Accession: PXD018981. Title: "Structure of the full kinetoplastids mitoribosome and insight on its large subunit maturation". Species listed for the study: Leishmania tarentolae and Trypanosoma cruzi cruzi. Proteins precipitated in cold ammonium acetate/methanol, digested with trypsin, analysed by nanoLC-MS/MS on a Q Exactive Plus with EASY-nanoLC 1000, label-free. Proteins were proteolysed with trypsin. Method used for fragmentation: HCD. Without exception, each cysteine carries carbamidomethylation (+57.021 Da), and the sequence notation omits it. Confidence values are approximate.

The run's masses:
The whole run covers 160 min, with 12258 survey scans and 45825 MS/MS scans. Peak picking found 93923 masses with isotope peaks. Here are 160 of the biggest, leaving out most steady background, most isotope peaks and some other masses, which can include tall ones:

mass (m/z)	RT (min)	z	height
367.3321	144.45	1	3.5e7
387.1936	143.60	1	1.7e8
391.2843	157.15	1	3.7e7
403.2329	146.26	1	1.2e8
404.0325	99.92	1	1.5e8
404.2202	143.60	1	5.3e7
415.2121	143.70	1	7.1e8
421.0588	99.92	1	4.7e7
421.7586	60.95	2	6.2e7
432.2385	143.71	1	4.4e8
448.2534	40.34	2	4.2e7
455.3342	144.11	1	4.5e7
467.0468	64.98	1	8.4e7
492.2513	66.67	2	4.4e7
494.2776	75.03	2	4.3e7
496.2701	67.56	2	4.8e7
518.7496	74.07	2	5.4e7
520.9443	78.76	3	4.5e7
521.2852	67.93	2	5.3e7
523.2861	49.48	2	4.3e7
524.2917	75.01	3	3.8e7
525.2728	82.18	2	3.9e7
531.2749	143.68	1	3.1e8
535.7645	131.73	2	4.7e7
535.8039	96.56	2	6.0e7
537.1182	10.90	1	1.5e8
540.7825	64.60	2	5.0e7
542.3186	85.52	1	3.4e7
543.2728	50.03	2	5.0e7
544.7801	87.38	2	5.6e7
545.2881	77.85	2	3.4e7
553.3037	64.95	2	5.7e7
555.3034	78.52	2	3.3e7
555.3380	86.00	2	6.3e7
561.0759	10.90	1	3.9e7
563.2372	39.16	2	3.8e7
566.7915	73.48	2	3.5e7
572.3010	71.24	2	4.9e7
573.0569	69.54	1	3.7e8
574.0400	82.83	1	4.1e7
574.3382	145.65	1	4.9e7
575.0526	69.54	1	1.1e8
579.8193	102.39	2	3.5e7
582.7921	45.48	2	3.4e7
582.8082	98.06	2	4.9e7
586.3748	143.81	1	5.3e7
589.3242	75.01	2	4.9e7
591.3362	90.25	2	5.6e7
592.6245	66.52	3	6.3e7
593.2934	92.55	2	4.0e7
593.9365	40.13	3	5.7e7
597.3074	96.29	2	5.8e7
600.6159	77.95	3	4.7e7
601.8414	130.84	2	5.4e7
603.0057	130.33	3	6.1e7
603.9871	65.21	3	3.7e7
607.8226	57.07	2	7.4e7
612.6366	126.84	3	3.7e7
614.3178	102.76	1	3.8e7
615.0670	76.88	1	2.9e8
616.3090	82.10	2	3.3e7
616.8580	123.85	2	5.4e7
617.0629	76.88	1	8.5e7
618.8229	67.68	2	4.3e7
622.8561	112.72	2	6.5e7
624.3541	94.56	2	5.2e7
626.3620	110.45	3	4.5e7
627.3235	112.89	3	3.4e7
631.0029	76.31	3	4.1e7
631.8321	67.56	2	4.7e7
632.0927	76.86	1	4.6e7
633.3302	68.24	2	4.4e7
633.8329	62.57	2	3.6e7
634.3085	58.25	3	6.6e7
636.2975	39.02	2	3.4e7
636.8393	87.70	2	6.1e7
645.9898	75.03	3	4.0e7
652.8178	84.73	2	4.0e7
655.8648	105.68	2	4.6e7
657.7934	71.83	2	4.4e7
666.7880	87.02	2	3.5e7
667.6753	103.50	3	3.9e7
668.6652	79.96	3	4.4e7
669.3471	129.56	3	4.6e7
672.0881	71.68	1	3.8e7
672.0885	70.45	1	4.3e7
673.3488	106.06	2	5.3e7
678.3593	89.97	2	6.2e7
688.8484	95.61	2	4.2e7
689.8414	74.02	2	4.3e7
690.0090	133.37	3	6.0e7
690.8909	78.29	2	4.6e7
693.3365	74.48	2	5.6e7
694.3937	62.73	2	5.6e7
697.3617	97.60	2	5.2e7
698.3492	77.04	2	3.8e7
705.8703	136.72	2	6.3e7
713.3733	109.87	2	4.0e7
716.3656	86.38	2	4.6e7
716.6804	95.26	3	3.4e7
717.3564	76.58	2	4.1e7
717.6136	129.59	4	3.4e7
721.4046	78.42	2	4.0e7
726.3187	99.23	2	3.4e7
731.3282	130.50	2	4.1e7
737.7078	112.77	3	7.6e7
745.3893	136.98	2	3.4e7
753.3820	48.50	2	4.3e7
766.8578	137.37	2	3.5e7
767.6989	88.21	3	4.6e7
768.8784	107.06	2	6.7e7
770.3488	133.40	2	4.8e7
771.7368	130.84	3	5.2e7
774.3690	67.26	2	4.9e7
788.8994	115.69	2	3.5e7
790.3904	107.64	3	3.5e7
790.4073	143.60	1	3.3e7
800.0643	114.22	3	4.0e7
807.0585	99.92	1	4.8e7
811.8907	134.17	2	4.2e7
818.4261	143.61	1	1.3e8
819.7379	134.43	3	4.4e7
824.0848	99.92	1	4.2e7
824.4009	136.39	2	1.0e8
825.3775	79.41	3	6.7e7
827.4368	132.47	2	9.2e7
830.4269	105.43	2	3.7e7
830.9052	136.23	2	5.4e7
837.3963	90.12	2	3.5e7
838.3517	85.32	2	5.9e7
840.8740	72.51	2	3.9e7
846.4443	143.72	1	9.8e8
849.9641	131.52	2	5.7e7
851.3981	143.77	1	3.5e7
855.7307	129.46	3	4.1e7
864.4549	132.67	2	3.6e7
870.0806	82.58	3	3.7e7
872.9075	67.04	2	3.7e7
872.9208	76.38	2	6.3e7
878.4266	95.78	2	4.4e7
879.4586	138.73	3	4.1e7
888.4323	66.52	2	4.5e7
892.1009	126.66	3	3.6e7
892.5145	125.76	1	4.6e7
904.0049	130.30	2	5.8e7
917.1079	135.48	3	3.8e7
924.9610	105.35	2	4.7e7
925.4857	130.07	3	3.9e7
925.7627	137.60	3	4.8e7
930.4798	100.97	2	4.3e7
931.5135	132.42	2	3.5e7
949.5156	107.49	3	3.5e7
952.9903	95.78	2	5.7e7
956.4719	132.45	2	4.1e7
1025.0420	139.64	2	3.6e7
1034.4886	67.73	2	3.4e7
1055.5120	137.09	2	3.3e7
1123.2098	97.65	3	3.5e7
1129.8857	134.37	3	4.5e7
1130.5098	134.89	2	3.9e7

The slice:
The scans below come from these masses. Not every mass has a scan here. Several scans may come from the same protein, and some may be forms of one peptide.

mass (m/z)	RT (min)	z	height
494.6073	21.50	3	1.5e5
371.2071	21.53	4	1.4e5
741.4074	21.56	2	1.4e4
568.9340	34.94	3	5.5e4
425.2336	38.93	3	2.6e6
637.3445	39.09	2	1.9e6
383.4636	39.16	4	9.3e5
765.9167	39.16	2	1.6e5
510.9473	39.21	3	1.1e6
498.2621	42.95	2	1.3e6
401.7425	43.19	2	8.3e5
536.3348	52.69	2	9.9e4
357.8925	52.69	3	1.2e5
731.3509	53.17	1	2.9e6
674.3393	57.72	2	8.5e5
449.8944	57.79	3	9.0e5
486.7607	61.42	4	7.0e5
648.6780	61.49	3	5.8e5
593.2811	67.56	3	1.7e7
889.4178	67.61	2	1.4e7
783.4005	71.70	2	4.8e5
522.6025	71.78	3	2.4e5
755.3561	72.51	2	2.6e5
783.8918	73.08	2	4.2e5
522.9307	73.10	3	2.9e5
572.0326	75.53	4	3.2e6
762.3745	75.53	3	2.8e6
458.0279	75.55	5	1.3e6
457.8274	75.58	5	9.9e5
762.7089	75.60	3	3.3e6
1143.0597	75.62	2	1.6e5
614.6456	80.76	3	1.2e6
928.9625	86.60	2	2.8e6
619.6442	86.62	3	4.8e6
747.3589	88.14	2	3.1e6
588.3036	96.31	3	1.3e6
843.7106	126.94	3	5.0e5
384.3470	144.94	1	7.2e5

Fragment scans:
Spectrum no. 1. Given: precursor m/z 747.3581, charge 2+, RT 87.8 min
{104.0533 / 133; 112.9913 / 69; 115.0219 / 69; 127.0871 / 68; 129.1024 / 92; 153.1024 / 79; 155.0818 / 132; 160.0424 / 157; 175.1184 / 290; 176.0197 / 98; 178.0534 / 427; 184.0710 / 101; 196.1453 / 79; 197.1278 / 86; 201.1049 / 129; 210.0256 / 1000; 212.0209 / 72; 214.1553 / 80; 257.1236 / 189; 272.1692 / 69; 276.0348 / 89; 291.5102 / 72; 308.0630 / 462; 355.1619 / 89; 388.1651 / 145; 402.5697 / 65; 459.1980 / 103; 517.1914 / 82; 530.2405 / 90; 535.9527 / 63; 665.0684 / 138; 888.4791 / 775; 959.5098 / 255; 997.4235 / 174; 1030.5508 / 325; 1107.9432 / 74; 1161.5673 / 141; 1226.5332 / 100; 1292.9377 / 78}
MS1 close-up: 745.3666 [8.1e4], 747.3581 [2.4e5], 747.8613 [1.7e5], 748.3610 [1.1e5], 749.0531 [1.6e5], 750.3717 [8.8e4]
Possible sequences:
1) GSGMMAAPVTTSLDR, 0.90
Peaks accounted for:
mz,ion
175.1184,y1
888.4791,y8
959.5098,y9
1030.5508,y10
184.0710,b3-H2O
517.1914,b6-H2O
104.0533,Imm-M

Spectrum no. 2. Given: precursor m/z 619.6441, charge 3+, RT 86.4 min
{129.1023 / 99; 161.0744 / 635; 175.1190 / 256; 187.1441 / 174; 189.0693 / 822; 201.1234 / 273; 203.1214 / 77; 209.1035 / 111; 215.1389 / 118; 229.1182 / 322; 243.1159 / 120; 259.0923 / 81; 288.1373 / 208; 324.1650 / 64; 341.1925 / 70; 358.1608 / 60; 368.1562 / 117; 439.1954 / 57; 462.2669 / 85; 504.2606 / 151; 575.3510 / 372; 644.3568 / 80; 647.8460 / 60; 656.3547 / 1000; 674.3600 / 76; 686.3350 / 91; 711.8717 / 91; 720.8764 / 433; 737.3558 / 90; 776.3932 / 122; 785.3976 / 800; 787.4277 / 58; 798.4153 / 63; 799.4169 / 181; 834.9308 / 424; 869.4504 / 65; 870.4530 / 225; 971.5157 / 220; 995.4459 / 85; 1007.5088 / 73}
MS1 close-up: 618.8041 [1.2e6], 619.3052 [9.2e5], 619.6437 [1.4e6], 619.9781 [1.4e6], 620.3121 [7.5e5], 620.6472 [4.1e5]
Possible sequences:
1) GMVEEPSRPSPDLSSLR, 0.99
Peaks accounted for:
mz,ion
175.1190,y1
462.2669,y4
575.3510,y5
787.4277,y7
971.5157,y9
656.3547,y12++
720.8764,y13++
785.3976,y14++
834.9308,y15++
189.0693,b2
288.1373,b3
647.8460,y12-NH3++
711.8717,y13-H2O++
776.3932,y14-H2O++
161.0744,a2
201.1234,int(LS)
229.1182,int(VE)
259.0923,int(EE)
341.1925,int(PSR)
358.1608,int(VEE)
Looks chimeric with: TEHALFEFSR [z=2] - b3 368.1562, b4 439.1954, y6 798.4153, y7 869.4504

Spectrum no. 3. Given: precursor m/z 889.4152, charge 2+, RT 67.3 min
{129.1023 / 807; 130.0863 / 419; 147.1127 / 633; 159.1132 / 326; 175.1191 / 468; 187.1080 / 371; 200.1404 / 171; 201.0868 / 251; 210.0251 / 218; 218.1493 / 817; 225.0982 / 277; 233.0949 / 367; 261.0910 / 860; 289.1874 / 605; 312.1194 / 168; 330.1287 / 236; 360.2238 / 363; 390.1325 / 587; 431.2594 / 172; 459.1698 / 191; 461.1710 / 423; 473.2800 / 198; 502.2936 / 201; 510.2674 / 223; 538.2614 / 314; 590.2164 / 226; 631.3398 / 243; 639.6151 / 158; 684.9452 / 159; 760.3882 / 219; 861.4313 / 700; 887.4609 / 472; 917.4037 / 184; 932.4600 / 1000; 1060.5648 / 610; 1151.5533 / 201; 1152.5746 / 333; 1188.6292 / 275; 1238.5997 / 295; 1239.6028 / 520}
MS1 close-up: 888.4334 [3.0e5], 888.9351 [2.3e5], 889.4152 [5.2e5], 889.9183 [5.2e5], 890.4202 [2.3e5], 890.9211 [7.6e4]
Possible sequences:
1) MEEAEQKATEEAAAAAK, 0.99
Peaks accounted for:
mz,ion
147.1127,y1
218.1493,y2
289.1874,y3
360.2238,y4
431.2594,y5
502.2936,y6
631.3398,y7
760.3882,y8
861.4313,y9
932.4600,y10
1060.5648,y11
1188.6292,y12
261.0910,b2
390.1325,b3
461.1710,b4
590.2164,b5
917.4037,b8
129.1023,y1-H2O
130.0863,y1-NH3
200.1404,y2-H2O
233.0949,a2
201.0868,int(EA)
312.1194,int(EEA-H2O)
330.1287,int(EEA)
459.1698,int(EEAE)
Looks chimeric with: SVVDHSYTPTSEGLQR [z=2] - y1 175.1191, b2 187.1080, y4 473.2800, b5 538.2614, y8 887.4609, y11 1238.5997

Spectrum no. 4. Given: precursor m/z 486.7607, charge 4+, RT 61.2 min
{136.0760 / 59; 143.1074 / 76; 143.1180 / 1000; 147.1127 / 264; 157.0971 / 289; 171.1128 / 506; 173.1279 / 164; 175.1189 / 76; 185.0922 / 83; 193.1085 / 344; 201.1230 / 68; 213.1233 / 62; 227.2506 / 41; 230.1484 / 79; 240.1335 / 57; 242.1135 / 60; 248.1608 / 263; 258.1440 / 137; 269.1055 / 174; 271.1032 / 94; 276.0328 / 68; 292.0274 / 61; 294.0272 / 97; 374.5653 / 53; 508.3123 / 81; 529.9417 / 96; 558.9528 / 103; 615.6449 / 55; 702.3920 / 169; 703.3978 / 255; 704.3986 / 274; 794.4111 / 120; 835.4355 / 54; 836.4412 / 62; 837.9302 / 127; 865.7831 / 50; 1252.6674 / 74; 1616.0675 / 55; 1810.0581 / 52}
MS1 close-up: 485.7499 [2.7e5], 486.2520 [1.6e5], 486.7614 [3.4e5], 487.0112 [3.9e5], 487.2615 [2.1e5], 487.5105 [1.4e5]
Possible sequences:
1) VGISPTHEKTRDDFLTK, 0.99
Peaks accounted for:
mz,ion
147.1127,y1
248.1608,y2
508.3123,y4
794.4111,y13++
529.9417,y13+++
837.9302,y14++
558.9528,y14+++
157.0971,b2
230.1484,y2-H2O
240.1335,int(GIS-H2O)
258.1440,int(GIS)

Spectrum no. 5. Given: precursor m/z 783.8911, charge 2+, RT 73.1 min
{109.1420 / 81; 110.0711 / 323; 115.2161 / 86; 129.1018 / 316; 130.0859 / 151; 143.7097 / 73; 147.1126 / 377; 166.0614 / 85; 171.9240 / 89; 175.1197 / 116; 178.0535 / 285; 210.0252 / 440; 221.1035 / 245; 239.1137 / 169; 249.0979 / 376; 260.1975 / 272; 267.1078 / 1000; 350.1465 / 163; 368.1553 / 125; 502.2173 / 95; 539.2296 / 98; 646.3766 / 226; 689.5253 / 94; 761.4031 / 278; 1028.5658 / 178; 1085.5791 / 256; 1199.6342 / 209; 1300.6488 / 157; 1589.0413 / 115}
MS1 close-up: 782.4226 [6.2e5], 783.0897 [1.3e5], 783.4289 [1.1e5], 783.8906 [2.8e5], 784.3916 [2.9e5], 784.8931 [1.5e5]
Possible sequences:
1) EHTNGPGIN[Deamidated]GLSEIK, 0.99
Peaks accounted for:
mz,ion
147.1126,y1
260.1975,y2
646.3766,y6
761.4031,y7
1028.5658,y10
1085.5791,y11
1199.6342,y12
1300.6488,y13
267.1078,b2
368.1553,b3
539.2296,b5
129.1018,y1-H2O
130.0859,y1-NH3
249.0979,b2-H2O
350.1465,b3-H2O
239.1137,a2
110.0711,Imm-H

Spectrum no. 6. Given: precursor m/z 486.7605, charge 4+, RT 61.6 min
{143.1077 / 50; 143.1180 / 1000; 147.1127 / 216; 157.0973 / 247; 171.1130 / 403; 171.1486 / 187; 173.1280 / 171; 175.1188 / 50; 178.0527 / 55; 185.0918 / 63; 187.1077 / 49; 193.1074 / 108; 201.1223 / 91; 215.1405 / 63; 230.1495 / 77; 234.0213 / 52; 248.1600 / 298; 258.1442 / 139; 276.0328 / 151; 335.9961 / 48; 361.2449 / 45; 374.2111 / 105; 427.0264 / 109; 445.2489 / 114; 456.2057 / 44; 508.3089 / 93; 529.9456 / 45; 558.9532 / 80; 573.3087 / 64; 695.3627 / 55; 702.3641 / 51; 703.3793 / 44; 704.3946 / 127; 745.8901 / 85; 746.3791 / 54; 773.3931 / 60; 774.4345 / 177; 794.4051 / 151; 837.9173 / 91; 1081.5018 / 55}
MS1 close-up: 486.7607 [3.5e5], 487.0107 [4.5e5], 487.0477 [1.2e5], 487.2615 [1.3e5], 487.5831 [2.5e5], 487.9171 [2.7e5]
Same precursor as scan 4 and at about the same time. Recurring here: that scan's b2, y1, y2, y4, y13++, y13+++, y14++ and y14+++.
Possible sequences:
1) VGISPTHEKTRDDFLTK, 0.99
Peaks accounted for:
mz,ion
147.1127,y1
248.1600,y2
361.2449,y3
508.3089,y4
695.3627,y11++
745.8901,y12++
794.4051,y13++
529.9456,y13+++
837.9173,y14++
558.9532,y14+++
157.0973,b2
230.1495,y2-H2O
258.1442,int(GIS)

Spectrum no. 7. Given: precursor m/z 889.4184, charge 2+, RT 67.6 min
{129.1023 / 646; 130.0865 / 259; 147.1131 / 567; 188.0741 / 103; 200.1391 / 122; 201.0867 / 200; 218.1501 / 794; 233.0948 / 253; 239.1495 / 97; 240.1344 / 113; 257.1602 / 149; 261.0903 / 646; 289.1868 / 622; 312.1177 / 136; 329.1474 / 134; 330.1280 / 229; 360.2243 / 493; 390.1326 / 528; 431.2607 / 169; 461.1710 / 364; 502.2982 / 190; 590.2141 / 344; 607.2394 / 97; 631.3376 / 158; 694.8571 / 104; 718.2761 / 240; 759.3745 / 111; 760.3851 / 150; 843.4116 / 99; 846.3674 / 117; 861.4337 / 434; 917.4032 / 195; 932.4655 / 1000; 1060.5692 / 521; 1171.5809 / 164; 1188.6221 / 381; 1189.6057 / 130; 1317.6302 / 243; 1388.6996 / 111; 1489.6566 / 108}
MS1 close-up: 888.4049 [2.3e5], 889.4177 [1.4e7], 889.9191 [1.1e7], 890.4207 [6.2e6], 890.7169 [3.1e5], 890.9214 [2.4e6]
Same precursor as scan 3 and at about the same time. The peaks in common include scan 3's y5, y6, y7, y8, y9, y10, y11 and y12.
Possible sequences:
1) MEEAEQKATEEAAAAAK, 0.99
Peaks accounted for:
mz,ion
147.1131,y1
218.1501,y2
289.1868,y3
360.2243,y4
431.2607,y5
502.2982,y6
631.3376,y7
760.3851,y8
861.4337,y9
932.4655,y10
1060.5692,y11
1188.6221,y12
1388.6996,y14
694.8571,y14++
759.3745,y15++
261.0903,b2
390.1326,b3
461.1710,b4
590.2141,b5
718.2761,b6
846.3674,b7
917.4032,b8
1489.6566,b14
129.1023,y1-H2O
130.0865,y1-NH3
200.1391,y2-H2O
843.4116,y9-H2O
233.0948,a2
201.0867,int(EA)
257.1602,int(QK)
312.1177,int(EEA-H2O)
329.1474,int(AEQ)
330.1280,int(EEA)

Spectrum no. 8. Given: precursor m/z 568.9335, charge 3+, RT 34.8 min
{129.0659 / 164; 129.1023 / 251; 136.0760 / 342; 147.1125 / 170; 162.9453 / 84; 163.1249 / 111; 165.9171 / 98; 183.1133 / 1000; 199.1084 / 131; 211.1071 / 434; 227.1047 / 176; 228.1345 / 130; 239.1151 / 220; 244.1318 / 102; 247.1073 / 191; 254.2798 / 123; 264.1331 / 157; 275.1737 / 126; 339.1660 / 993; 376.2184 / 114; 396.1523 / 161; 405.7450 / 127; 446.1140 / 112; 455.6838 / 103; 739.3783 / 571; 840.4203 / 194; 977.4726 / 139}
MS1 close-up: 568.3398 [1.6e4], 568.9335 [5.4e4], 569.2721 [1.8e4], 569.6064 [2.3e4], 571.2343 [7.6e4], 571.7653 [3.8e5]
Possible sequences: no reliable match

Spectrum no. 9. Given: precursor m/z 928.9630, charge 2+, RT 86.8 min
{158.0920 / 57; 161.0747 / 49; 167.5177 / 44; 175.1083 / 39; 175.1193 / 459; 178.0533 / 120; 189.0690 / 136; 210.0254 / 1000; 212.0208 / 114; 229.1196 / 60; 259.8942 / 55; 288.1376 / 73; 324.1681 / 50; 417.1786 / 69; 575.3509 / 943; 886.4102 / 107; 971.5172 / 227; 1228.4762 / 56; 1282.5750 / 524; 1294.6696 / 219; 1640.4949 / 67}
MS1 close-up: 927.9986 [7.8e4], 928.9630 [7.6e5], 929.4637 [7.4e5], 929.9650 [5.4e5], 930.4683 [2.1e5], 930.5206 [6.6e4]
The same neutral mass as scan 2, at another charge and at about the same time. Shared peaks include scan 2's b2, b3, y1, y5 and y9.
Possible sequences:
1) GMVEEPSRPSPDLSSLR, 0.90
Peaks accounted for:
mz,ion
175.1193,y1
575.3509,y5
971.5172,y9
189.0690,b2
288.1376,b3
417.1786,b4
886.4102,b8
1282.5750,b12
158.0920,y1-NH3
1294.6696,y12-NH3
161.0747,a2
229.1196,int(VE)

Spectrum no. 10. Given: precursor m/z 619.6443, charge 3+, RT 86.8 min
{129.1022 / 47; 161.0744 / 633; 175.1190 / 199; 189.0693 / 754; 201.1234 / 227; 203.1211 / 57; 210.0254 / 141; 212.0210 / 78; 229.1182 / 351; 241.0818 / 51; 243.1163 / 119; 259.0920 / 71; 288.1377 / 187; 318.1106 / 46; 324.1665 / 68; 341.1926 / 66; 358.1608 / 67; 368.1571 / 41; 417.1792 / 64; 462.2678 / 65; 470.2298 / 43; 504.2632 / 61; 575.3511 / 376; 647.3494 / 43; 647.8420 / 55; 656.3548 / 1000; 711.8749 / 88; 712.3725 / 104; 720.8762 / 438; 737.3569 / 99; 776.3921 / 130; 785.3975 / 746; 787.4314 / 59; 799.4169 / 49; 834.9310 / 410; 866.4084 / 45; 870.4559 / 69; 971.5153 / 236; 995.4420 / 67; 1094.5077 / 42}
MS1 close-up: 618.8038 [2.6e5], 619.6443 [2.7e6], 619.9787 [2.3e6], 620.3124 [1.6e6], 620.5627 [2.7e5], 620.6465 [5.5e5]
Same neutral mass as scan 9, at another charge and at about the same time. Recurring here: that scan's b2, b3, b4, y1, y5 and y9.
Possible sequences:
1) GMVEEPSRPSPDLSSLR, 0.99
Peaks accounted for:
mz,ion
175.1190,y1
462.2678,y4
575.3511,y5
787.4314,y7
971.5153,y9
656.3548,y12++
720.8762,y13++
785.3975,y14++
834.9310,y15++
189.0693,b2
288.1377,b3
417.1792,b4
647.3494,y12-H2O++
647.8420,y12-NH3++
711.8749,y13-H2O++
776.3921,y14-H2O++
161.0744,a2
201.1234,int(LS)
229.1182,int(VE)
241.0818,int(EE-H2O)
259.0920,int(EE)
341.1926,int(PSR)
358.1608,int(VEE)
712.3725,y13-H2O++ M+1

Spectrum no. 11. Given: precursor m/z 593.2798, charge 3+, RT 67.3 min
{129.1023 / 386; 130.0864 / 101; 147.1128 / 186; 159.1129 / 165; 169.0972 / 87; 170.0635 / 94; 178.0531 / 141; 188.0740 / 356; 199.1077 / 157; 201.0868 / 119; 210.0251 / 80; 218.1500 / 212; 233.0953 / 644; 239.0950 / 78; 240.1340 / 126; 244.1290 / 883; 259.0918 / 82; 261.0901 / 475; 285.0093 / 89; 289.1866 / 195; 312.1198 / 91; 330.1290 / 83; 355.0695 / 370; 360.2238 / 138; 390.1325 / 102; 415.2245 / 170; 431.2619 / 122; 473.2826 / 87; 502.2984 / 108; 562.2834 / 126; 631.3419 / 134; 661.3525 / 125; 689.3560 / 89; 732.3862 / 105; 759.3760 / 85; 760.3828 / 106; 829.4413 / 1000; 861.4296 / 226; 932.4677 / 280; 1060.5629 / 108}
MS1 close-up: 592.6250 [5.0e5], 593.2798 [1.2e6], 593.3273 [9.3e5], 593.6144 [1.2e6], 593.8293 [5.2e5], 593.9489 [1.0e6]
Same neutral mass as scan 3, in a different charge state and at about the same time. The peaks in common include that scan's y4, y5, y6, y7, y8, y9, y10 and y11.
Possible sequences:
1) MEEAEQKATEEAAAAAK, 0.99
Peaks accounted for:
mz,ion
147.1128,y1
218.1500,y2
289.1866,y3
360.2238,y4
431.2619,y5
502.2984,y6
631.3419,y7
760.3828,y8
861.4296,y9
932.4677,y10
1060.5629,y11
759.3760,y15++
261.0901,b2
390.1325,b3
129.1023,y1-H2O
130.0864,y1-NH3
233.0953,a2
312.1198,int(EEA-H2O)
330.1290,int(EEA)
Looks chimeric with: SGVLPAVGSEAAK [z=2] - b3 244.1290, y6 562.2834, y7 661.3525, y8 732.3862, y9 829.4413

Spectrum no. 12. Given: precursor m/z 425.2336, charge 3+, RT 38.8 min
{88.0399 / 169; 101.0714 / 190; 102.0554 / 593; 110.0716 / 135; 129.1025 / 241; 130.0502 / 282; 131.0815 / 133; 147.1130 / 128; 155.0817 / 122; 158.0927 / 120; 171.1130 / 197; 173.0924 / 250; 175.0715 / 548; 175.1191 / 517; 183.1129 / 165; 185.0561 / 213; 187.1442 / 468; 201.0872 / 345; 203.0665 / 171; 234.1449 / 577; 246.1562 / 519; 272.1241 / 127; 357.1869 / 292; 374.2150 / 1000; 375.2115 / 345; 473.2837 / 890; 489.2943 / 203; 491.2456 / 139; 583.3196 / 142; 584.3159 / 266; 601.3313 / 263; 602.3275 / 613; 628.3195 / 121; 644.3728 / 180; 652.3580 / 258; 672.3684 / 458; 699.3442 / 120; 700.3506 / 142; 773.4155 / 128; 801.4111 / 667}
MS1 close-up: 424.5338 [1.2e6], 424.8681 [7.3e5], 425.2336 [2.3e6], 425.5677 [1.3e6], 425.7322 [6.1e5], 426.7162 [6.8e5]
Possible sequences:
1) TLRETAEVQAR, 0.99
Peaks accounted for:
mz,ion
175.1191,y1
246.1562,y2
374.2150,y3
473.2837,y4
602.3275,y5
601.3313,b5
672.3684,b6
801.4111,b7
158.0927,y1-NH3
357.1869,y3-NH3
584.3159,y5-H2O
583.3196,b5-H2O
187.1442,a2
644.3728,a6
773.4155,a7
155.0817,int(TA-H2O)
173.0924,int(TA)
201.0872,int(AE)
101.0714,Imm-Q
102.0554,Imm-E

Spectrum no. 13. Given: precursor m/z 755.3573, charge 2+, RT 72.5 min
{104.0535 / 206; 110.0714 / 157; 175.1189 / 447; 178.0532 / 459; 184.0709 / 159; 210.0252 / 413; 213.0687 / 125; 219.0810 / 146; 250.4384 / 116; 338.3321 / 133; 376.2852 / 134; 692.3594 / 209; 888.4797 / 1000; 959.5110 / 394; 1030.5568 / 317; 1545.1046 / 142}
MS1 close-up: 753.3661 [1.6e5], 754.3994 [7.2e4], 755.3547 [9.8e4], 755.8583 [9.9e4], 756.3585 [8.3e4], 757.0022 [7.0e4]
Compared with scan 1, this peptide measures about 16.00 Da heavier. Shared peaks include that scan's y1, y8, y9 and y10.
Possible sequences:
1) GSGMM[Oxidation]AAPVTTSLDR, 0.70
2) GSGM[Oxidation]MAAPVTTSLDR, 0.20
These differ only in where the modification sits.
Peaks accounted for, taking the likeliest candidate:
mz,ion
175.1189,y1
692.3594,y6
888.4797,y8
959.5110,y9
1030.5568,y10
184.0709,b3-H2O
219.0810,int(M[Oxidation]A)
104.0535,Imm-M

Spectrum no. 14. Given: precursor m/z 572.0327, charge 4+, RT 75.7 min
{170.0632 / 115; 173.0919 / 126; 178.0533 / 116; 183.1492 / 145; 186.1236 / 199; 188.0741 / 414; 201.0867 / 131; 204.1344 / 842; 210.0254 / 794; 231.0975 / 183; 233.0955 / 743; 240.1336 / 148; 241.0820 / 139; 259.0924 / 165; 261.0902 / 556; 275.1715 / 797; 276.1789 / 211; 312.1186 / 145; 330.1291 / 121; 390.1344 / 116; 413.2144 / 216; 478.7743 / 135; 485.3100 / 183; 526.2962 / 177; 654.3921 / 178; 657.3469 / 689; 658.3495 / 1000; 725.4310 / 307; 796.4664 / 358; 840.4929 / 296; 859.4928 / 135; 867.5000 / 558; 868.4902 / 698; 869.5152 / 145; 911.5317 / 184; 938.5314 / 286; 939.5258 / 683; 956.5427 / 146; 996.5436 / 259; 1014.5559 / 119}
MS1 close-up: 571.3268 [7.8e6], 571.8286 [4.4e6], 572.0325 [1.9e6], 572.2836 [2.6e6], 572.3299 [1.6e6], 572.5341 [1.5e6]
Against scan 7, the neutral mass is about 507.28 Da heavier. The peaks in common include that scan's b2 and b3. Shifted by that mass: that scan's y1 to 654.3921 (y5 here), y2 to 725.4310 (y6 here), y3 to 796.4664 (y7 here), y4 to 867.5000 (y8 here), y5 to 938.5314 (y9 here).
Possible sequences:
1) MEEAEQKATEEAAAAAKLHEK, 0.90
Peaks accounted for:
mz,ion
413.2144,y3
526.2962,y4
654.3921,y5
725.4310,y6
796.4664,y7
867.5000,y8
938.5314,y9
261.0902,b2
390.1344,b3
233.0955,a2
312.1186,int(EEA-H2O)
330.1291,int(EEA)

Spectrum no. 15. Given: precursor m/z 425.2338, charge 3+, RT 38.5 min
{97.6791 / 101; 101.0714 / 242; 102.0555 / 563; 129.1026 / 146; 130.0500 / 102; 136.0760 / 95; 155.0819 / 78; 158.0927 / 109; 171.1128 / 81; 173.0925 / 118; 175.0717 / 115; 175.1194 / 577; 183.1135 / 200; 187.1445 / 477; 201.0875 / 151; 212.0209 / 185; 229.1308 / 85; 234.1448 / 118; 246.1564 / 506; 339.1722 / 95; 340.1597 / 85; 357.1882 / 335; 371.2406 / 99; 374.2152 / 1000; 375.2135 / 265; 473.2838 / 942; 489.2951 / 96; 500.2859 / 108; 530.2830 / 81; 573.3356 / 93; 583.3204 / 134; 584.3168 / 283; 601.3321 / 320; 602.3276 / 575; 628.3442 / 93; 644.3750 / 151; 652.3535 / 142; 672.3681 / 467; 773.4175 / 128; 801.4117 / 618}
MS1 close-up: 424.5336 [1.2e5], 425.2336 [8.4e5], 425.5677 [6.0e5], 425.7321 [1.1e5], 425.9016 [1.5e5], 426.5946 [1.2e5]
Same precursor as scan 12 and at about the same time. The peaks in common include scan 12's b5, b6, b7, y1, y2, y3, y4 and y5.
Possible sequences:
1) TLRETAEVQAR, 0.99
Peaks accounted for:
mz,ion
175.1194,y1
246.1564,y2
374.2152,y3
473.2838,y4
602.3276,y5
530.2830,y9++
371.2406,b3
500.2859,b4
601.3321,b5
672.3681,b6
801.4117,b7
158.0927,y1-NH3
229.1308,y2-NH3
357.1882,y3-NH3
584.3168,y5-H2O
583.3204,b5-H2O
187.1445,a2
573.3356,a5
644.3750,a6
773.4175,a7
155.0819,int(TA-H2O)
173.0925,int(TA)
201.0875,int(AE)
101.0714,Imm-Q
102.0555,Imm-E

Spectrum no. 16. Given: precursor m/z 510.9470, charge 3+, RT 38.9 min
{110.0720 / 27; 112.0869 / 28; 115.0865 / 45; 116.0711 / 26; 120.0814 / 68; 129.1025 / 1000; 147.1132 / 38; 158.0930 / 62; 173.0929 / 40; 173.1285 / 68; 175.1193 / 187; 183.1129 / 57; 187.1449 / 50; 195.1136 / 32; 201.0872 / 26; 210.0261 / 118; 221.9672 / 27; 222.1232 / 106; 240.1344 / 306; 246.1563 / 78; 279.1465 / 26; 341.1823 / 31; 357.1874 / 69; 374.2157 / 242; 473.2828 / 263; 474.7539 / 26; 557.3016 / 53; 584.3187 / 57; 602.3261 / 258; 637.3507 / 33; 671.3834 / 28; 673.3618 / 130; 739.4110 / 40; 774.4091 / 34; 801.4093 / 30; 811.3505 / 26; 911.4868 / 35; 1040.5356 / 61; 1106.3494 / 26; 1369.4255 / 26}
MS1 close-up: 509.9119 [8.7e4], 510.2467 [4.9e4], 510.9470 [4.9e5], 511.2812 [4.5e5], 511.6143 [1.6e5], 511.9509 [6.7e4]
Against scan 15, this peptide measures about 257.14 Da heavier. Recurring here: scan 15's y1, y2, y3, y4 and y5.
Possible sequences:
1) EKTLRETAEVQAR, 0.99
Peaks accounted for:
mz,ion
175.1193,y1
246.1563,y2
374.2157,y3
473.2828,y4
602.3261,y5
673.3618,y6
774.4091,y7
637.3507,y11++
158.0930,y1-NH3
357.1874,y3-NH3
584.3187,y5-H2O
240.1344,b2-H2O
341.1823,b3-H2O
739.4110,b6-H2O
911.4868,b8-H2O
1040.5356,b9-H2O
173.0929,int(TA)
201.0872,int(AE)
112.0869,Imm-R-NH3

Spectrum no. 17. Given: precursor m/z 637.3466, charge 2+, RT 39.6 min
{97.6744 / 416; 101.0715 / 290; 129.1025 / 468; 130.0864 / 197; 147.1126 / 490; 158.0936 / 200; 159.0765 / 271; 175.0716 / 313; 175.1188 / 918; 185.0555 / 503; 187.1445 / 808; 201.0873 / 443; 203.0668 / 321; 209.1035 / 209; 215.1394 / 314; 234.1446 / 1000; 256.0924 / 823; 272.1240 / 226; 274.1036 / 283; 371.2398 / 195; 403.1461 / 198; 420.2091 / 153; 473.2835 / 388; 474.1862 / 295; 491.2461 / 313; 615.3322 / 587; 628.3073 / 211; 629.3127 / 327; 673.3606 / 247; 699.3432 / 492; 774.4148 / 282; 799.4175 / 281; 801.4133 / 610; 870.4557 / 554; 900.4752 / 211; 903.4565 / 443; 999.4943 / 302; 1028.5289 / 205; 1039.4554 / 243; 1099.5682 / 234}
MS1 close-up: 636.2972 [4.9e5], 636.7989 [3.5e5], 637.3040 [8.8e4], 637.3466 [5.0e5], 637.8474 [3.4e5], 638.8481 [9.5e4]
The same neutral mass as scan 12, in a different charge state. Recurring here: scan 12's b7, y1 and y4.
Possible sequences:
1) TLRETAEVQAR, 0.99
Peaks accounted for:
mz,ion
175.1188,y1
473.2835,y4
673.3606,y6
774.4148,y7
903.4565,y8
215.1394,b2
371.2398,b3
801.4133,b7
900.4752,b8
1028.5289,b9
1099.5682,b10
158.0936,y1-NH3
187.1445,a2
101.0715,Imm-Q
Looks chimeric with: DSAEAVAHAADSK [z=2] - y1 147.1126, b2 203.0668, y2 234.1446, b3 274.1036, b4 403.1461, y4 420.2091, b5 474.1862, y5 491.2461, y6 628.3073, y7 699.3432

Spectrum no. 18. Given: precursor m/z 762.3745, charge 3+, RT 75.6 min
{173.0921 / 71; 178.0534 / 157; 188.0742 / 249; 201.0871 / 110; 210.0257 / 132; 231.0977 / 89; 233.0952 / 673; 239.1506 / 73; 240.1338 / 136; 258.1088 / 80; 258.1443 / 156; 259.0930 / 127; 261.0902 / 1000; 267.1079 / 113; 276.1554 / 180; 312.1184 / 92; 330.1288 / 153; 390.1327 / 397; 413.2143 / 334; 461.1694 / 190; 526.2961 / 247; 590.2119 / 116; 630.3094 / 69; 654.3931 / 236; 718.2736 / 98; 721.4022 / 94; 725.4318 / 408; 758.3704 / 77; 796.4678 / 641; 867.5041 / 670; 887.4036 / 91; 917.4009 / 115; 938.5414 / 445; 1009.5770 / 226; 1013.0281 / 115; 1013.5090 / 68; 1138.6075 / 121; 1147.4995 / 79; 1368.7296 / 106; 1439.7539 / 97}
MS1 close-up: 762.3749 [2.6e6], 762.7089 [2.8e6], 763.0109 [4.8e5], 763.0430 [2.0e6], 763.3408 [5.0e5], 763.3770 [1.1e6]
Same neutral mass as scan 14, at another charge and at about the same time. Recurring here: scan 14's b3, y3, y4, y5, y6, y7, y8 and y9.
Possible sequences:
1) MEEAEQKATEEAAAAAKLHEK, 0.99
Peaks accounted for:
mz,ion
276.1554,y2
413.2143,y3
526.2961,y4
654.3931,y5
725.4318,y6
796.4678,y7
867.5041,y8
938.5414,y9
1009.5770,y10
1439.7539,y14
261.0902,b2
390.1327,b3
461.1694,b4
590.2119,b5
718.2736,b6
917.4009,b8
1147.4995,b10
258.1443,y2-H2O
233.0952,a2
173.0921,int(AT)
201.0871,int(EA)
231.0977,int(TE)
258.1088,int(EQ)
259.0930,int(EE)
267.1079,int(HE)
312.1184,int(EEA-H2O)
330.1288,int(EEA)

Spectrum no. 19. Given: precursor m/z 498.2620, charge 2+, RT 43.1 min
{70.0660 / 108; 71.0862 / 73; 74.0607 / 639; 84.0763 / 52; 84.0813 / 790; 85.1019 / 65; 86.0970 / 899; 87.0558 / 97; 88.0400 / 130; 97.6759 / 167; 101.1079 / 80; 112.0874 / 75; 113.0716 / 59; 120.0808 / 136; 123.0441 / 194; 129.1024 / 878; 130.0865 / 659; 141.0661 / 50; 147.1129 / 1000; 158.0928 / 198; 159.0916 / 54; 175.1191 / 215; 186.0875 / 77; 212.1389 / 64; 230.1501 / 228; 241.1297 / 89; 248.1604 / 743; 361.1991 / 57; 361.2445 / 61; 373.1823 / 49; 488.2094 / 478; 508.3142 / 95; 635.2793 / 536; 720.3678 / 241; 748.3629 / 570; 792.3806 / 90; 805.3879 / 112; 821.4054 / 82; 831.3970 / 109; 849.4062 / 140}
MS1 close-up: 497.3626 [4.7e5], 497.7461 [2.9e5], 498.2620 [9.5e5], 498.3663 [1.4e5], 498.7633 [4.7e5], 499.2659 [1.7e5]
Relative to scan 6, this peptide measures about 948.50 Da lighter. The peaks in common include scan 6's y1, y2, y3 and y4.
Possible sequences:
1) TRDDFLTK, 0.99
Peaks accounted for:
mz,ion
147.1129,y1
248.1604,y2
361.2445,y3
508.3142,y4
373.1823,b3
488.2094,b4
635.2793,b5
748.3629,b6
849.4062,b7
129.1024,y1-H2O
130.0865,y1-NH3
230.1501,y2-H2O
241.1297,b2-NH3
831.3970,b7-H2O
74.0607,a1
720.3678,a6
84.0813,Imm-K-NH3
86.0970,Imm-L/I
88.0400,Imm-D
101.1079,Imm-K
112.0874,Imm-R-NH3
120.0808,Imm-F

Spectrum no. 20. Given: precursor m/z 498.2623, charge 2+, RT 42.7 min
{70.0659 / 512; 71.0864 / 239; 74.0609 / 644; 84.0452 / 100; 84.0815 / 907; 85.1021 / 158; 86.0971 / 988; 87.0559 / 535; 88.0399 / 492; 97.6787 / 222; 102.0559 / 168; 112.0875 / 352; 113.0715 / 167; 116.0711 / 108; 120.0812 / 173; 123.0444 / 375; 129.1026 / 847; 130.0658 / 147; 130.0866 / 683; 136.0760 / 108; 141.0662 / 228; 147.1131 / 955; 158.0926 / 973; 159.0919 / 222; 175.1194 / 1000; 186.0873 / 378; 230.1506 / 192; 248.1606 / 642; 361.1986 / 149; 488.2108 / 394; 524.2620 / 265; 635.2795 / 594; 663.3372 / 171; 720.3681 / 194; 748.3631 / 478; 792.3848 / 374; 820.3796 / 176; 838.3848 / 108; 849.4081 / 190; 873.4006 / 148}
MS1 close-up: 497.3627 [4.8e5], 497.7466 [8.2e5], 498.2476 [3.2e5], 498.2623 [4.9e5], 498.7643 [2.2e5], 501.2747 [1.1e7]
Same precursor as scan 19 and at about the same time. The peaks in common include that scan's b4, b5, b6, b7, y1 and y2.
Possible sequences:
1) TRDDFLTK, 0.99
Peaks accounted for:
mz,ion
147.1131,y1
248.1606,y2
488.2108,b4
635.2795,b5
748.3631,b6
849.4081,b7
129.1026,y1-H2O
130.0866,y1-NH3
230.1506,y2-H2O
74.0609,a1
720.3681,a6
84.0815,Imm-K-NH3
86.0971,Imm-L/I
88.0399,Imm-D
112.0875,Imm-R-NH3
120.0812,Imm-F

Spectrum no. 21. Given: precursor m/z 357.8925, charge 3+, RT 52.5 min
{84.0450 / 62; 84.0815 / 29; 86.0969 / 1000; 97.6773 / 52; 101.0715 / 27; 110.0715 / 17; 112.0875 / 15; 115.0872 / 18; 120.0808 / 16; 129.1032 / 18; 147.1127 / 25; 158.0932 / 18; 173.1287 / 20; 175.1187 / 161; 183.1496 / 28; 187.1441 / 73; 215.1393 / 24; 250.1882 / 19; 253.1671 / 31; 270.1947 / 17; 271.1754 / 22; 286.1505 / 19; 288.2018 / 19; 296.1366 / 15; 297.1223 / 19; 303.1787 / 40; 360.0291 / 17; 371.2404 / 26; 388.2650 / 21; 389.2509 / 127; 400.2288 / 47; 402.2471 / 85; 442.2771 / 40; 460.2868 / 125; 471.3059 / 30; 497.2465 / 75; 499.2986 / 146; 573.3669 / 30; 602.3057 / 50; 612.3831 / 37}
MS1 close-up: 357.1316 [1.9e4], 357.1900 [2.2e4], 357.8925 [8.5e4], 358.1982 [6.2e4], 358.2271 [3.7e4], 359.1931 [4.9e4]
Possible sequences:
1) IRTQIATLR, 0.99
Peaks accounted for:
mz,ion
175.1187,y1
288.2018,y2
389.2509,y3
460.2868,y4
573.3669,y5
270.1947,b2
371.2404,b3
499.2986,b4
612.3831,b5
158.0932,y1-NH3
271.1754,y2-NH3
442.2771,y4-H2O
253.1671,b2-NH3
471.3059,a4
187.1441,int(TL-CO)
215.1393,int(TL)
84.0450,Imm-Q-NH3
86.0969,Imm-L/I
101.0715,Imm-Q
112.0875,Imm-R-NH3

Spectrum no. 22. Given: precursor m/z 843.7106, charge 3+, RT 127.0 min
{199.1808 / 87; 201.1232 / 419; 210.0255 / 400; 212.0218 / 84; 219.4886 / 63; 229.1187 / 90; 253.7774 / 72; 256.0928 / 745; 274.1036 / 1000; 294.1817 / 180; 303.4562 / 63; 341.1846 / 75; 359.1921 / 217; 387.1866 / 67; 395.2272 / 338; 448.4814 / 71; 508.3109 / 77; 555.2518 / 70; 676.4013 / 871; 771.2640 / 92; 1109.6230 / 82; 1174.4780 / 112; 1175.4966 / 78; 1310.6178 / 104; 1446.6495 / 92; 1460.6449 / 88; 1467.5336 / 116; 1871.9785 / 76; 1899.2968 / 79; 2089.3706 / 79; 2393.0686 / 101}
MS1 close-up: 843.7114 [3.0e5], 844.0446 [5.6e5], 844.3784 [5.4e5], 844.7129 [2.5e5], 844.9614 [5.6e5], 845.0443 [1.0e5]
Possible sequences: unidentified

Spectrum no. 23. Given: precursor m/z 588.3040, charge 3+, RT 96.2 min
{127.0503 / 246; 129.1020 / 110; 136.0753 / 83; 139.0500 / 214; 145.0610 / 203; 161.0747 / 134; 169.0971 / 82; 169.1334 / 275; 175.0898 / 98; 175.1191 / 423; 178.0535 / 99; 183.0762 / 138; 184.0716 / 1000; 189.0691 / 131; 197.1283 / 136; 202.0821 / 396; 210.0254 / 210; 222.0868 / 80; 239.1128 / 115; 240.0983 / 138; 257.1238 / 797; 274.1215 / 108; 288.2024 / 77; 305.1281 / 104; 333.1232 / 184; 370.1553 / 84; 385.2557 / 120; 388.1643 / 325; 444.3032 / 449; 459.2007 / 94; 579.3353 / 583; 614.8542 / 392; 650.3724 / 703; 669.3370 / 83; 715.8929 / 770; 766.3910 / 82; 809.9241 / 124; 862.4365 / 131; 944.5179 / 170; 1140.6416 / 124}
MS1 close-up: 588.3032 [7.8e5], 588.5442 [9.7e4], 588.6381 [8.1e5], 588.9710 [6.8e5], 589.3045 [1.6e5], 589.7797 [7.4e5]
Possible sequences:
1) GSGMMAAPVTTSLDRIR, 0.99
Peaks accounted for:
mz,ion
175.1191,y1
288.2024,y2
444.3032,y3
579.3353,y10++
614.8542,y11++
650.3724,y12++
715.8929,y13++
809.9241,y15++
145.0610,b2
202.0821,b3
333.1232,b4
944.5179,y8-NH3
1140.6416,y10-NH3
127.0503,b2-H2O
184.0716,b3-H2O
305.1281,a4
161.0747,int(GM-CO)
169.0971,int(AP)
169.1334,int(PV-CO)
189.0691,int(GM)
197.1283,int(PV)
274.1215,int(MAA)

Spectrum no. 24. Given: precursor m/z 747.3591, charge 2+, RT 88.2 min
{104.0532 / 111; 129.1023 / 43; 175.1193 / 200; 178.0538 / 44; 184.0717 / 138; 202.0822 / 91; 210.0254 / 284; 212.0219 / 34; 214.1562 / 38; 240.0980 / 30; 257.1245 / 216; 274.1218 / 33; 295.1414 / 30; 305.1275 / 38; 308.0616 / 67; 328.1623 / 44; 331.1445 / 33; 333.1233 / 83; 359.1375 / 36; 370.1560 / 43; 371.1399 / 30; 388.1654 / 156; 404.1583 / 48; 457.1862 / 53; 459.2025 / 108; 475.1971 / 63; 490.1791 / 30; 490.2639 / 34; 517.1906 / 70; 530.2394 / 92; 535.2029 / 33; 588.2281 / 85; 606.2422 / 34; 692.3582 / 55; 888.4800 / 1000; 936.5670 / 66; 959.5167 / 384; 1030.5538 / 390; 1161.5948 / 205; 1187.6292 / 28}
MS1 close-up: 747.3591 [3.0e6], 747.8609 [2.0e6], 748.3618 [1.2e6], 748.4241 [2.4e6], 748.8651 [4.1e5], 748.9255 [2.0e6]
Same precursor as scan 1 and at about the same time. The peaks in common include scan 1's y1, y8, y9 and y10.
Possible sequences:
1) GSGMMAAPVTTSLDR, 0.99
Peaks accounted for:
mz,ion
175.1193,y1
490.2639,y4
692.3582,y6
888.4800,y8
959.5167,y9
1030.5538,y10
1161.5948,y11
202.0822,b3
333.1233,b4
535.2029,b6
606.2422,b7
184.0717,b3-H2O
517.1906,b6-H2O
588.2281,b7-H2O
305.1275,a4
274.1218,int(MAA)
104.0532,Imm-M

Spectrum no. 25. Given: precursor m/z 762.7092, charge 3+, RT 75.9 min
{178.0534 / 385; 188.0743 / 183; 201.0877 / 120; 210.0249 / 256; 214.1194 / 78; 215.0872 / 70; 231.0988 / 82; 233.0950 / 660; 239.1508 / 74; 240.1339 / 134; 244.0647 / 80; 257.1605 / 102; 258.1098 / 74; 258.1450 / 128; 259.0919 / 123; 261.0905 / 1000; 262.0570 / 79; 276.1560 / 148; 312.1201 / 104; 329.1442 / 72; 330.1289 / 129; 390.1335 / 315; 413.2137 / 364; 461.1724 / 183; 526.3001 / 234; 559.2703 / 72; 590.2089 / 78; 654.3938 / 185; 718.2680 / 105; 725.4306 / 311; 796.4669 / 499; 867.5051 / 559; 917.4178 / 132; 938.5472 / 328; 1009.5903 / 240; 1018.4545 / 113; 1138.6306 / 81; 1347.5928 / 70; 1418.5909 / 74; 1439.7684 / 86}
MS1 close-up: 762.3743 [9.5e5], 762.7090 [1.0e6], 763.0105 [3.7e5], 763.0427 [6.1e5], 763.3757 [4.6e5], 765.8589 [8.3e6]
Possible sequences:
1) MEEAEQKATEEAAAAAKLHEK picked at isotope +1, 0.99
Peaks accounted for:
mz,ion
276.1560,y2
413.2137,y3
526.3001,y4
654.3938,y5
725.4306,y6
796.4669,y7
867.5051,y8
938.5472,y9
1009.5903,y10
1138.6306,y11
1439.7684,y14
261.0905,b2
390.1335,b3
461.1724,b4
590.2089,b5
718.2680,b6
917.4178,b8
1018.4545,b9
1347.5928,b12
1418.5909,b13
258.1450,y2-H2O
233.0950,a2
201.0877,int(EA)
214.1194,int(AAA)
231.0988,int(TE)
257.1605,int(QK)
258.1098,int(EQ)
259.0919,int(EE)
312.1201,int(EEA-H2O)
329.1442,int(AEQ)
330.1289,int(EEA)

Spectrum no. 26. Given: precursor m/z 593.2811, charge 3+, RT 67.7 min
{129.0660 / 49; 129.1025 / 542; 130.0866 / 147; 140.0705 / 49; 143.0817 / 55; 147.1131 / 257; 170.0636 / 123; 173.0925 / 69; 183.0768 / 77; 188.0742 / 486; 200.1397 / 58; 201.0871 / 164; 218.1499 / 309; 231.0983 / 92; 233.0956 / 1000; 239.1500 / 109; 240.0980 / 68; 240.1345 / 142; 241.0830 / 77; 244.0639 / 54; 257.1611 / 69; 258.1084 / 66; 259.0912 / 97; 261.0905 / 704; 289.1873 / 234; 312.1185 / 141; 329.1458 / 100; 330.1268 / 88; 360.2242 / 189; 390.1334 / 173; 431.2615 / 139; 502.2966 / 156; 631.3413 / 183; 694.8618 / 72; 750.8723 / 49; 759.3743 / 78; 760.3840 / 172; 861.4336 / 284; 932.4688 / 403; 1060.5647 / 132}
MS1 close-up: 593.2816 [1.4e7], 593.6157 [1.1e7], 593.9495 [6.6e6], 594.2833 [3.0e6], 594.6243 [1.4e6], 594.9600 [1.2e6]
The same neutral mass as scan 7, at another charge and at about the same time. Shared peaks include scan 7's y6, y7, y8, y9, y10, y11, y14++ and y15++.
Possible sequences:
1) MEEAEQKATEEAAAAAK, 0.99
Peaks accounted for:
mz,ion
147.1131,y1
218.1499,y2
289.1873,y3
360.2242,y4
431.2615,y5
502.2966,y6
631.3413,y7
760.3840,y8
861.4336,y9
932.4688,y10
1060.5647,y11
694.8618,y14++
759.3743,y15++
261.0905,b2
390.1334,b3
129.1025,y1-H2O
130.0866,y1-NH3
200.1397,y2-H2O
233.0956,a2
143.0817,int(AA)
173.0925,int(AT)
183.0768,int(EA-H2O)
201.0871,int(EA)
231.0983,int(TE)
240.0980,int(EQ-H2O)
241.0830,int(EE-H2O)
257.1611,int(QK)
258.1084,int(EQ)
259.0912,int(EE)
312.1185,int(EEA-H2O)
329.1458,int(AEQ)
330.1268,int(EEA)

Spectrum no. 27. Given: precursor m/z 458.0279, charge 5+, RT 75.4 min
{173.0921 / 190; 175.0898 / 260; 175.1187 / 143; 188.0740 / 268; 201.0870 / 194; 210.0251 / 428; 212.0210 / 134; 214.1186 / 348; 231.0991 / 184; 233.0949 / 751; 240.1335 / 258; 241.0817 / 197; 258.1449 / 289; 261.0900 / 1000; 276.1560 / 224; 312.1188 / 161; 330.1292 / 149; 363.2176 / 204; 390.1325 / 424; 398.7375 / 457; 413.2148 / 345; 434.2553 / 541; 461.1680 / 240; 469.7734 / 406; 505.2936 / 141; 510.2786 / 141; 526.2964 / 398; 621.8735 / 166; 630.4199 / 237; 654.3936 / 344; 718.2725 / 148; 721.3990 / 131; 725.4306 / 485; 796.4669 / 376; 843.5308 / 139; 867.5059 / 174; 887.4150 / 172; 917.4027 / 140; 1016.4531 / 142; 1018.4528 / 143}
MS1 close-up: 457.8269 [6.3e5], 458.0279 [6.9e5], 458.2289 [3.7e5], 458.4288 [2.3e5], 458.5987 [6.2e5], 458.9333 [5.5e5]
Possible sequences:
1) MEEAEQKATEEAAAAAKLHEK picked at isotope +1, 0.99
Peaks accounted for:
mz,ion
276.1560,y2
413.2148,y3
526.2964,y4
654.3936,y5
725.4306,y6
363.2176,y6++
796.4669,y7
398.7375,y7++
867.5059,y8
434.2553,y8++
469.7734,y9++
505.2936,y10++
261.0900,b2
390.1325,b3
461.1680,b4
718.2725,b6
917.4027,b8
1018.4528,b9
258.1449,y2-H2O
233.0949,a2
173.0921,int(AT)
201.0870,int(EA)
214.1186,int(AAA)
231.0991,int(TE)
312.1188,int(EEA-H2O)
330.1292,int(EEA)

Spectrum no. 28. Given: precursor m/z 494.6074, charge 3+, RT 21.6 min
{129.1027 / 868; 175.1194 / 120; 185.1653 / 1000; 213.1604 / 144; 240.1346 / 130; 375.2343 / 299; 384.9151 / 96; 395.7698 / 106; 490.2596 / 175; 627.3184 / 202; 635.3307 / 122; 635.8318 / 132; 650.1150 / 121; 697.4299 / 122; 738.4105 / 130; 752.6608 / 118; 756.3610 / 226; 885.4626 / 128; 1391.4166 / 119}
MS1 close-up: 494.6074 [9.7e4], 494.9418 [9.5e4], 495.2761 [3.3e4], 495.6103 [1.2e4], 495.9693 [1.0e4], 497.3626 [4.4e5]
Possible sequences:
1) LVKEQKEHDSLR, 0.99
Peaks accounted for:
mz,ion
175.1194,y1
375.2343,y3
490.2596,y4
627.3184,y5
756.3610,y6
635.3307,y10++
213.1604,b2
185.1653,a2
635.8318,y10++ M+1

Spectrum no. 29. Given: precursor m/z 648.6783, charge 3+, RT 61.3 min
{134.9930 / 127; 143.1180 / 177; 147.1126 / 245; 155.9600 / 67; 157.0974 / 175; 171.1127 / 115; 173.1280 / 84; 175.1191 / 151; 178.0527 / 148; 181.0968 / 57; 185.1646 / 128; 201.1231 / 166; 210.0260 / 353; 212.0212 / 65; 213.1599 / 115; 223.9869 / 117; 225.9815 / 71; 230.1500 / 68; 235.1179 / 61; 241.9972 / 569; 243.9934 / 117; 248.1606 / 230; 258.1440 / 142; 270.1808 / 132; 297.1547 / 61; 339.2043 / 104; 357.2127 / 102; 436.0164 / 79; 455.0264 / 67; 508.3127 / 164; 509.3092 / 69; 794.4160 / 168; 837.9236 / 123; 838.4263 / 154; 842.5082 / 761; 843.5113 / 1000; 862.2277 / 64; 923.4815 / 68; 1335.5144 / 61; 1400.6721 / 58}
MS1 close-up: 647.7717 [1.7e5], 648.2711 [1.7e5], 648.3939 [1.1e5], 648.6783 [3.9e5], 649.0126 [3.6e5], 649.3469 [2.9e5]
The same neutral mass as scan 6, in a different charge state and at about the same time. Shared peaks include scan 6's b2, y1, y2, y4, y13++ and y14++.
Possible sequences:
1) VGISPTHEKTRDDFLTK, 0.90
Peaks accounted for:
mz,ion
147.1126,y1
248.1606,y2
508.3127,y4
794.4160,y13++
837.9236,y14++
157.0974,b2
270.1808,b3
357.2127,b4
230.1500,y2-H2O
339.2043,b4-H2O
258.1440,int(GIS)
838.4263,y14++ M+1

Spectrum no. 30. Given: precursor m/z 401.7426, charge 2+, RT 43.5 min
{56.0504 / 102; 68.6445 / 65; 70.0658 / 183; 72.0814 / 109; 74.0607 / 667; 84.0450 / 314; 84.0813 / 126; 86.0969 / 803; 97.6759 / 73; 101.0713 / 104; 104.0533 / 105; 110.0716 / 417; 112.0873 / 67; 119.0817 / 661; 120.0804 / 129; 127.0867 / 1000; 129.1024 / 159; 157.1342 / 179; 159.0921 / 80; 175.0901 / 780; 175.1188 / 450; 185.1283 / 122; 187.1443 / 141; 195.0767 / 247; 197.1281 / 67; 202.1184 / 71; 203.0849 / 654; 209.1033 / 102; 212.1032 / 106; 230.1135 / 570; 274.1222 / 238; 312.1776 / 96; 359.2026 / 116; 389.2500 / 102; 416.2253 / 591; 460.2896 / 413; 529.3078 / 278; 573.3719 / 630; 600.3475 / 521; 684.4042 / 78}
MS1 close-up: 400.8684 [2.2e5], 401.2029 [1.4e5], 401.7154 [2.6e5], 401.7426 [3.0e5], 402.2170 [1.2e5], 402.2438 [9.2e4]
Relative to scan 21, this peptide measures about 269.19 Da lighter. Recurring here: scan 21's y1, y3, y4 and y5. Shifted by that mass: that scan's b4 to 230.1135 (b2 here).
Possible sequences:
1) TQIATLR, 0.75
2) other, 0.25
Peaks accounted for:
mz,ion
175.1188,y1
389.2500,y3
460.2896,y4
573.3719,y5
230.1135,b2
684.4042,y6-NH3
212.1032,b2-H2O
74.0607,a1
202.1184,a2
84.0450,Imm-Q-NH3
86.0969,Imm-L/I
101.0713,Imm-Q
112.0873,Imm-R-NH3
Looks chimeric with: AMALGPSR [z=2] - b2 203.0849, b3 274.1222, y3 359.2026, y4 416.2253, y5 529.3078, y6 600.3475

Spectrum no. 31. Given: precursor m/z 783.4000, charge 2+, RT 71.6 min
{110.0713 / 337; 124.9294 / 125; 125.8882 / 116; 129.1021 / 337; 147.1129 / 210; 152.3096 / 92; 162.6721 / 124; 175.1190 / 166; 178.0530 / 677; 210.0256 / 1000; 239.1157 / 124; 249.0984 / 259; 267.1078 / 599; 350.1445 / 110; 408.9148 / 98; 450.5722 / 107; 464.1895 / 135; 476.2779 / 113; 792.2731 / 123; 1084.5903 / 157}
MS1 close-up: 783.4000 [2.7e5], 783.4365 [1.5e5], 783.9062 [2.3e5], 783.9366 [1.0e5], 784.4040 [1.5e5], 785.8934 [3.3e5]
Relative to scan 5, the neutral mass is about 0.98 Da lighter. Shared peaks include scan 5's b2 and y1. Moved by the same mass: that scan's y11 to 1084.5903.
Possible sequences:
1) EHTNGPGINGLSEIK, 0.90
Peaks accounted for:
mz,ion
147.1129,y1
476.2779,y4
1084.5903,y11
267.1078,b2
129.1021,y1-H2O
249.0984,b2-H2O
350.1445,b3-H2O
464.1895,b4-H2O
239.1157,a2
110.0713,Imm-H

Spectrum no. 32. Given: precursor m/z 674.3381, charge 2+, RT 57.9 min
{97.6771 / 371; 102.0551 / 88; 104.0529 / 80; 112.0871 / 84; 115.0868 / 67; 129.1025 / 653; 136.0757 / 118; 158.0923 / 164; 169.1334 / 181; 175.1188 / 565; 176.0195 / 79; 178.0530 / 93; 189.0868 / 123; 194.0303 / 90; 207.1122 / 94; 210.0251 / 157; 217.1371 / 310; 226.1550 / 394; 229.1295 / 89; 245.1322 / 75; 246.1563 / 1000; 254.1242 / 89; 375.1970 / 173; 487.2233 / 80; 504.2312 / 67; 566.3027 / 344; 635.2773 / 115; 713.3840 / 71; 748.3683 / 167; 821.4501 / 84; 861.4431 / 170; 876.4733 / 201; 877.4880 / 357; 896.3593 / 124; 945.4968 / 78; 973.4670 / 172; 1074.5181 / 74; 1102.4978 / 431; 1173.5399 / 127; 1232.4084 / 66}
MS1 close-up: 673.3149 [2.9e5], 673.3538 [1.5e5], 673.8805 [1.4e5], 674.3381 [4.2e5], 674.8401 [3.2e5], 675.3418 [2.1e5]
Possible sequences:
1) SENRLIMEEAR, 0.99
Peaks accounted for:
mz,ion
175.1188,y1
246.1563,y2
375.1970,y3
504.2312,y4
635.2773,y5
748.3683,y6
861.4431,y7
566.3027,y9++
487.2233,b4
713.3840,b6
973.4670,b8
1102.4978,b9
1173.5399,b10
158.0923,y1-NH3
229.1295,y2-NH3
189.0868,a2
1074.5181,a9
217.1371,int(IM-CO)
245.1322,int(IM)
102.0551,Imm-E
104.0529,Imm-M
112.0871,Imm-R-NH3

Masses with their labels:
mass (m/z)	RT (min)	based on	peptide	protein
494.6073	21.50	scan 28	LVKEQKEHDSLR	Uncharacterized protein (A0A640KYG1)
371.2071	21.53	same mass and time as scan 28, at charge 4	LVKEQKEHDSLR	Uncharacterized protein (A0A640KYG1)
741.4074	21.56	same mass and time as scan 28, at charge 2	LVKEQKEHDSLR	Uncharacterized protein (A0A640KYG1)
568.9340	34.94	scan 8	unknown	-
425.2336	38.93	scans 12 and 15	TLRETAEVQAR	Translation initiation factor IF-2, chloroplastic (A0A640KHR1)
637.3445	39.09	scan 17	TLRETAEVQAR	Translation initiation factor IF-2, chloroplastic (A0A640KHR1)
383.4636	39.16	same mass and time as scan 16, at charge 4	EKTLRETAEVQAR	Translation initiation factor IF-2, chloroplastic (A0A640KHR1)
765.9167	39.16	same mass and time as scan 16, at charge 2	EKTLRETAEVQAR	Translation initiation factor IF-2, chloroplastic (A0A640KHR1)
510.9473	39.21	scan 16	EKTLRETAEVQAR	Translation initiation factor IF-2, chloroplastic (A0A640KHR1)
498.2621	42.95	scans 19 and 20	TRDDFLTK	Uncharacterized protein (A0A640KYG1)
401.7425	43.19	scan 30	TQIATLR (uncertain)	Uncharacterized protein (A0A640KYG1), if the peptide is right
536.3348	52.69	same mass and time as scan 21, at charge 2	IRTQIATLR	Uncharacterized protein (A0A640KYG1)
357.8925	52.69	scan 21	IRTQIATLR	Uncharacterized protein (A0A640KYG1)
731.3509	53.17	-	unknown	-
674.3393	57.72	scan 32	SENRLIMEEAR	Uncharacterized protein (A0A640KYG1)
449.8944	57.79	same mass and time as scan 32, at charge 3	SENRLIMEEAR	Uncharacterized protein (A0A640KYG1)
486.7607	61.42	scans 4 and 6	VGISPTHEKTRDDFLTK	Uncharacterized protein (A0A640KYG1)
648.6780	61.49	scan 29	VGISPTHEKTRDDFLTK	Uncharacterized protein (A0A640KYG1)
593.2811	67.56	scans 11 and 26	MEEAEQKATEEAAAAAK	Translation initiation factor IF-2, chloroplastic (A0A640KHR1)
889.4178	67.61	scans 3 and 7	MEEAEQKATEEAAAAAK	Translation initiation factor IF-2, chloroplastic (A0A640KHR1)
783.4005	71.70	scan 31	EHTNGPGINGLSEIK	Uncharacterized protein (A0A640KYG1)
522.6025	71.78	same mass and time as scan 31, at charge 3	EHTNGPGINGLSEIK	Uncharacterized protein (A0A640KYG1)
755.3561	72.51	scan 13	GSGMM[Oxidation]AAPVTTSLDR (site uncertain)	Uncharacterized protein (A0A640KYG1)
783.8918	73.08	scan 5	EHTNGPGIN[Deamidated]GLSEIK	Uncharacterized protein (A0A640KYG1)
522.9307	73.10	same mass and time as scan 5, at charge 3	EHTNGPGIN[Deamidated]GLSEIK	Uncharacterized protein (A0A640KYG1)
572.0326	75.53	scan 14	MEEAEQKATEEAAAAAKLHEK	Translation initiation factor IF-2, chloroplastic (A0A640KHR1)
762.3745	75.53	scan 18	MEEAEQKATEEAAAAAKLHEK	Translation initiation factor IF-2, chloroplastic (A0A640KHR1)
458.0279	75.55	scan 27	MEEAEQKATEEAAAAAKLHEK picked at isotope +1	Translation initiation factor IF-2, chloroplastic (A0A640KHR1)
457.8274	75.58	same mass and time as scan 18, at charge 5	MEEAEQKATEEAAAAAKLHEK	Translation initiation factor IF-2, chloroplastic (A0A640KHR1)
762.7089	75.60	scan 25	MEEAEQKATEEAAAAAKLHEK picked at isotope +1	Translation initiation factor IF-2, chloroplastic (A0A640KHR1)
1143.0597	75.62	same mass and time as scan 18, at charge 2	MEEAEQKATEEAAAAAKLHEK	Translation initiation factor IF-2, chloroplastic (A0A640KHR1)
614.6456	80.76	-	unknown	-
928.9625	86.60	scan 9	GMVEEPSRPSPDLSSLR	Uncharacterized protein (A0A640KYG1)
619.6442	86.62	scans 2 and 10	GMVEEPSRPSPDLSSLR	Uncharacterized protein (A0A640KYG1)
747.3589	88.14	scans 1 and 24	GSGMMAAPVTTSLDR	Uncharacterized protein (A0A640KYG1)
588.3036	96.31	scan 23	GSGMMAAPVTTSLDRIR	Uncharacterized protein (A0A640KYG1)
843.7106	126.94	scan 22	unknown	-
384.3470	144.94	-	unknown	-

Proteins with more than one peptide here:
- Scans 1, 2, 4, 5, 6, 9, 10, 13, 19, 20, 21, 23, 24, 28, 29, 31 and 32: 9 peptides of Uncharacterized protein (LtaPh_3510000, A0A640KYG1). These scans cover residues 31-45, 48-99 and 110-138 of its 587 residues. Scan 30 may belong here too.
- Scans 3, 7, 11, 12, 14, 15, 16, 17, 18, 25, 26 and 27: 4 peptides of Translation initiation factor IF-2, chloroplastic (LtaPh_2211900, A0A640KHR1). These scans cover residues 805-838 of its 844 residues.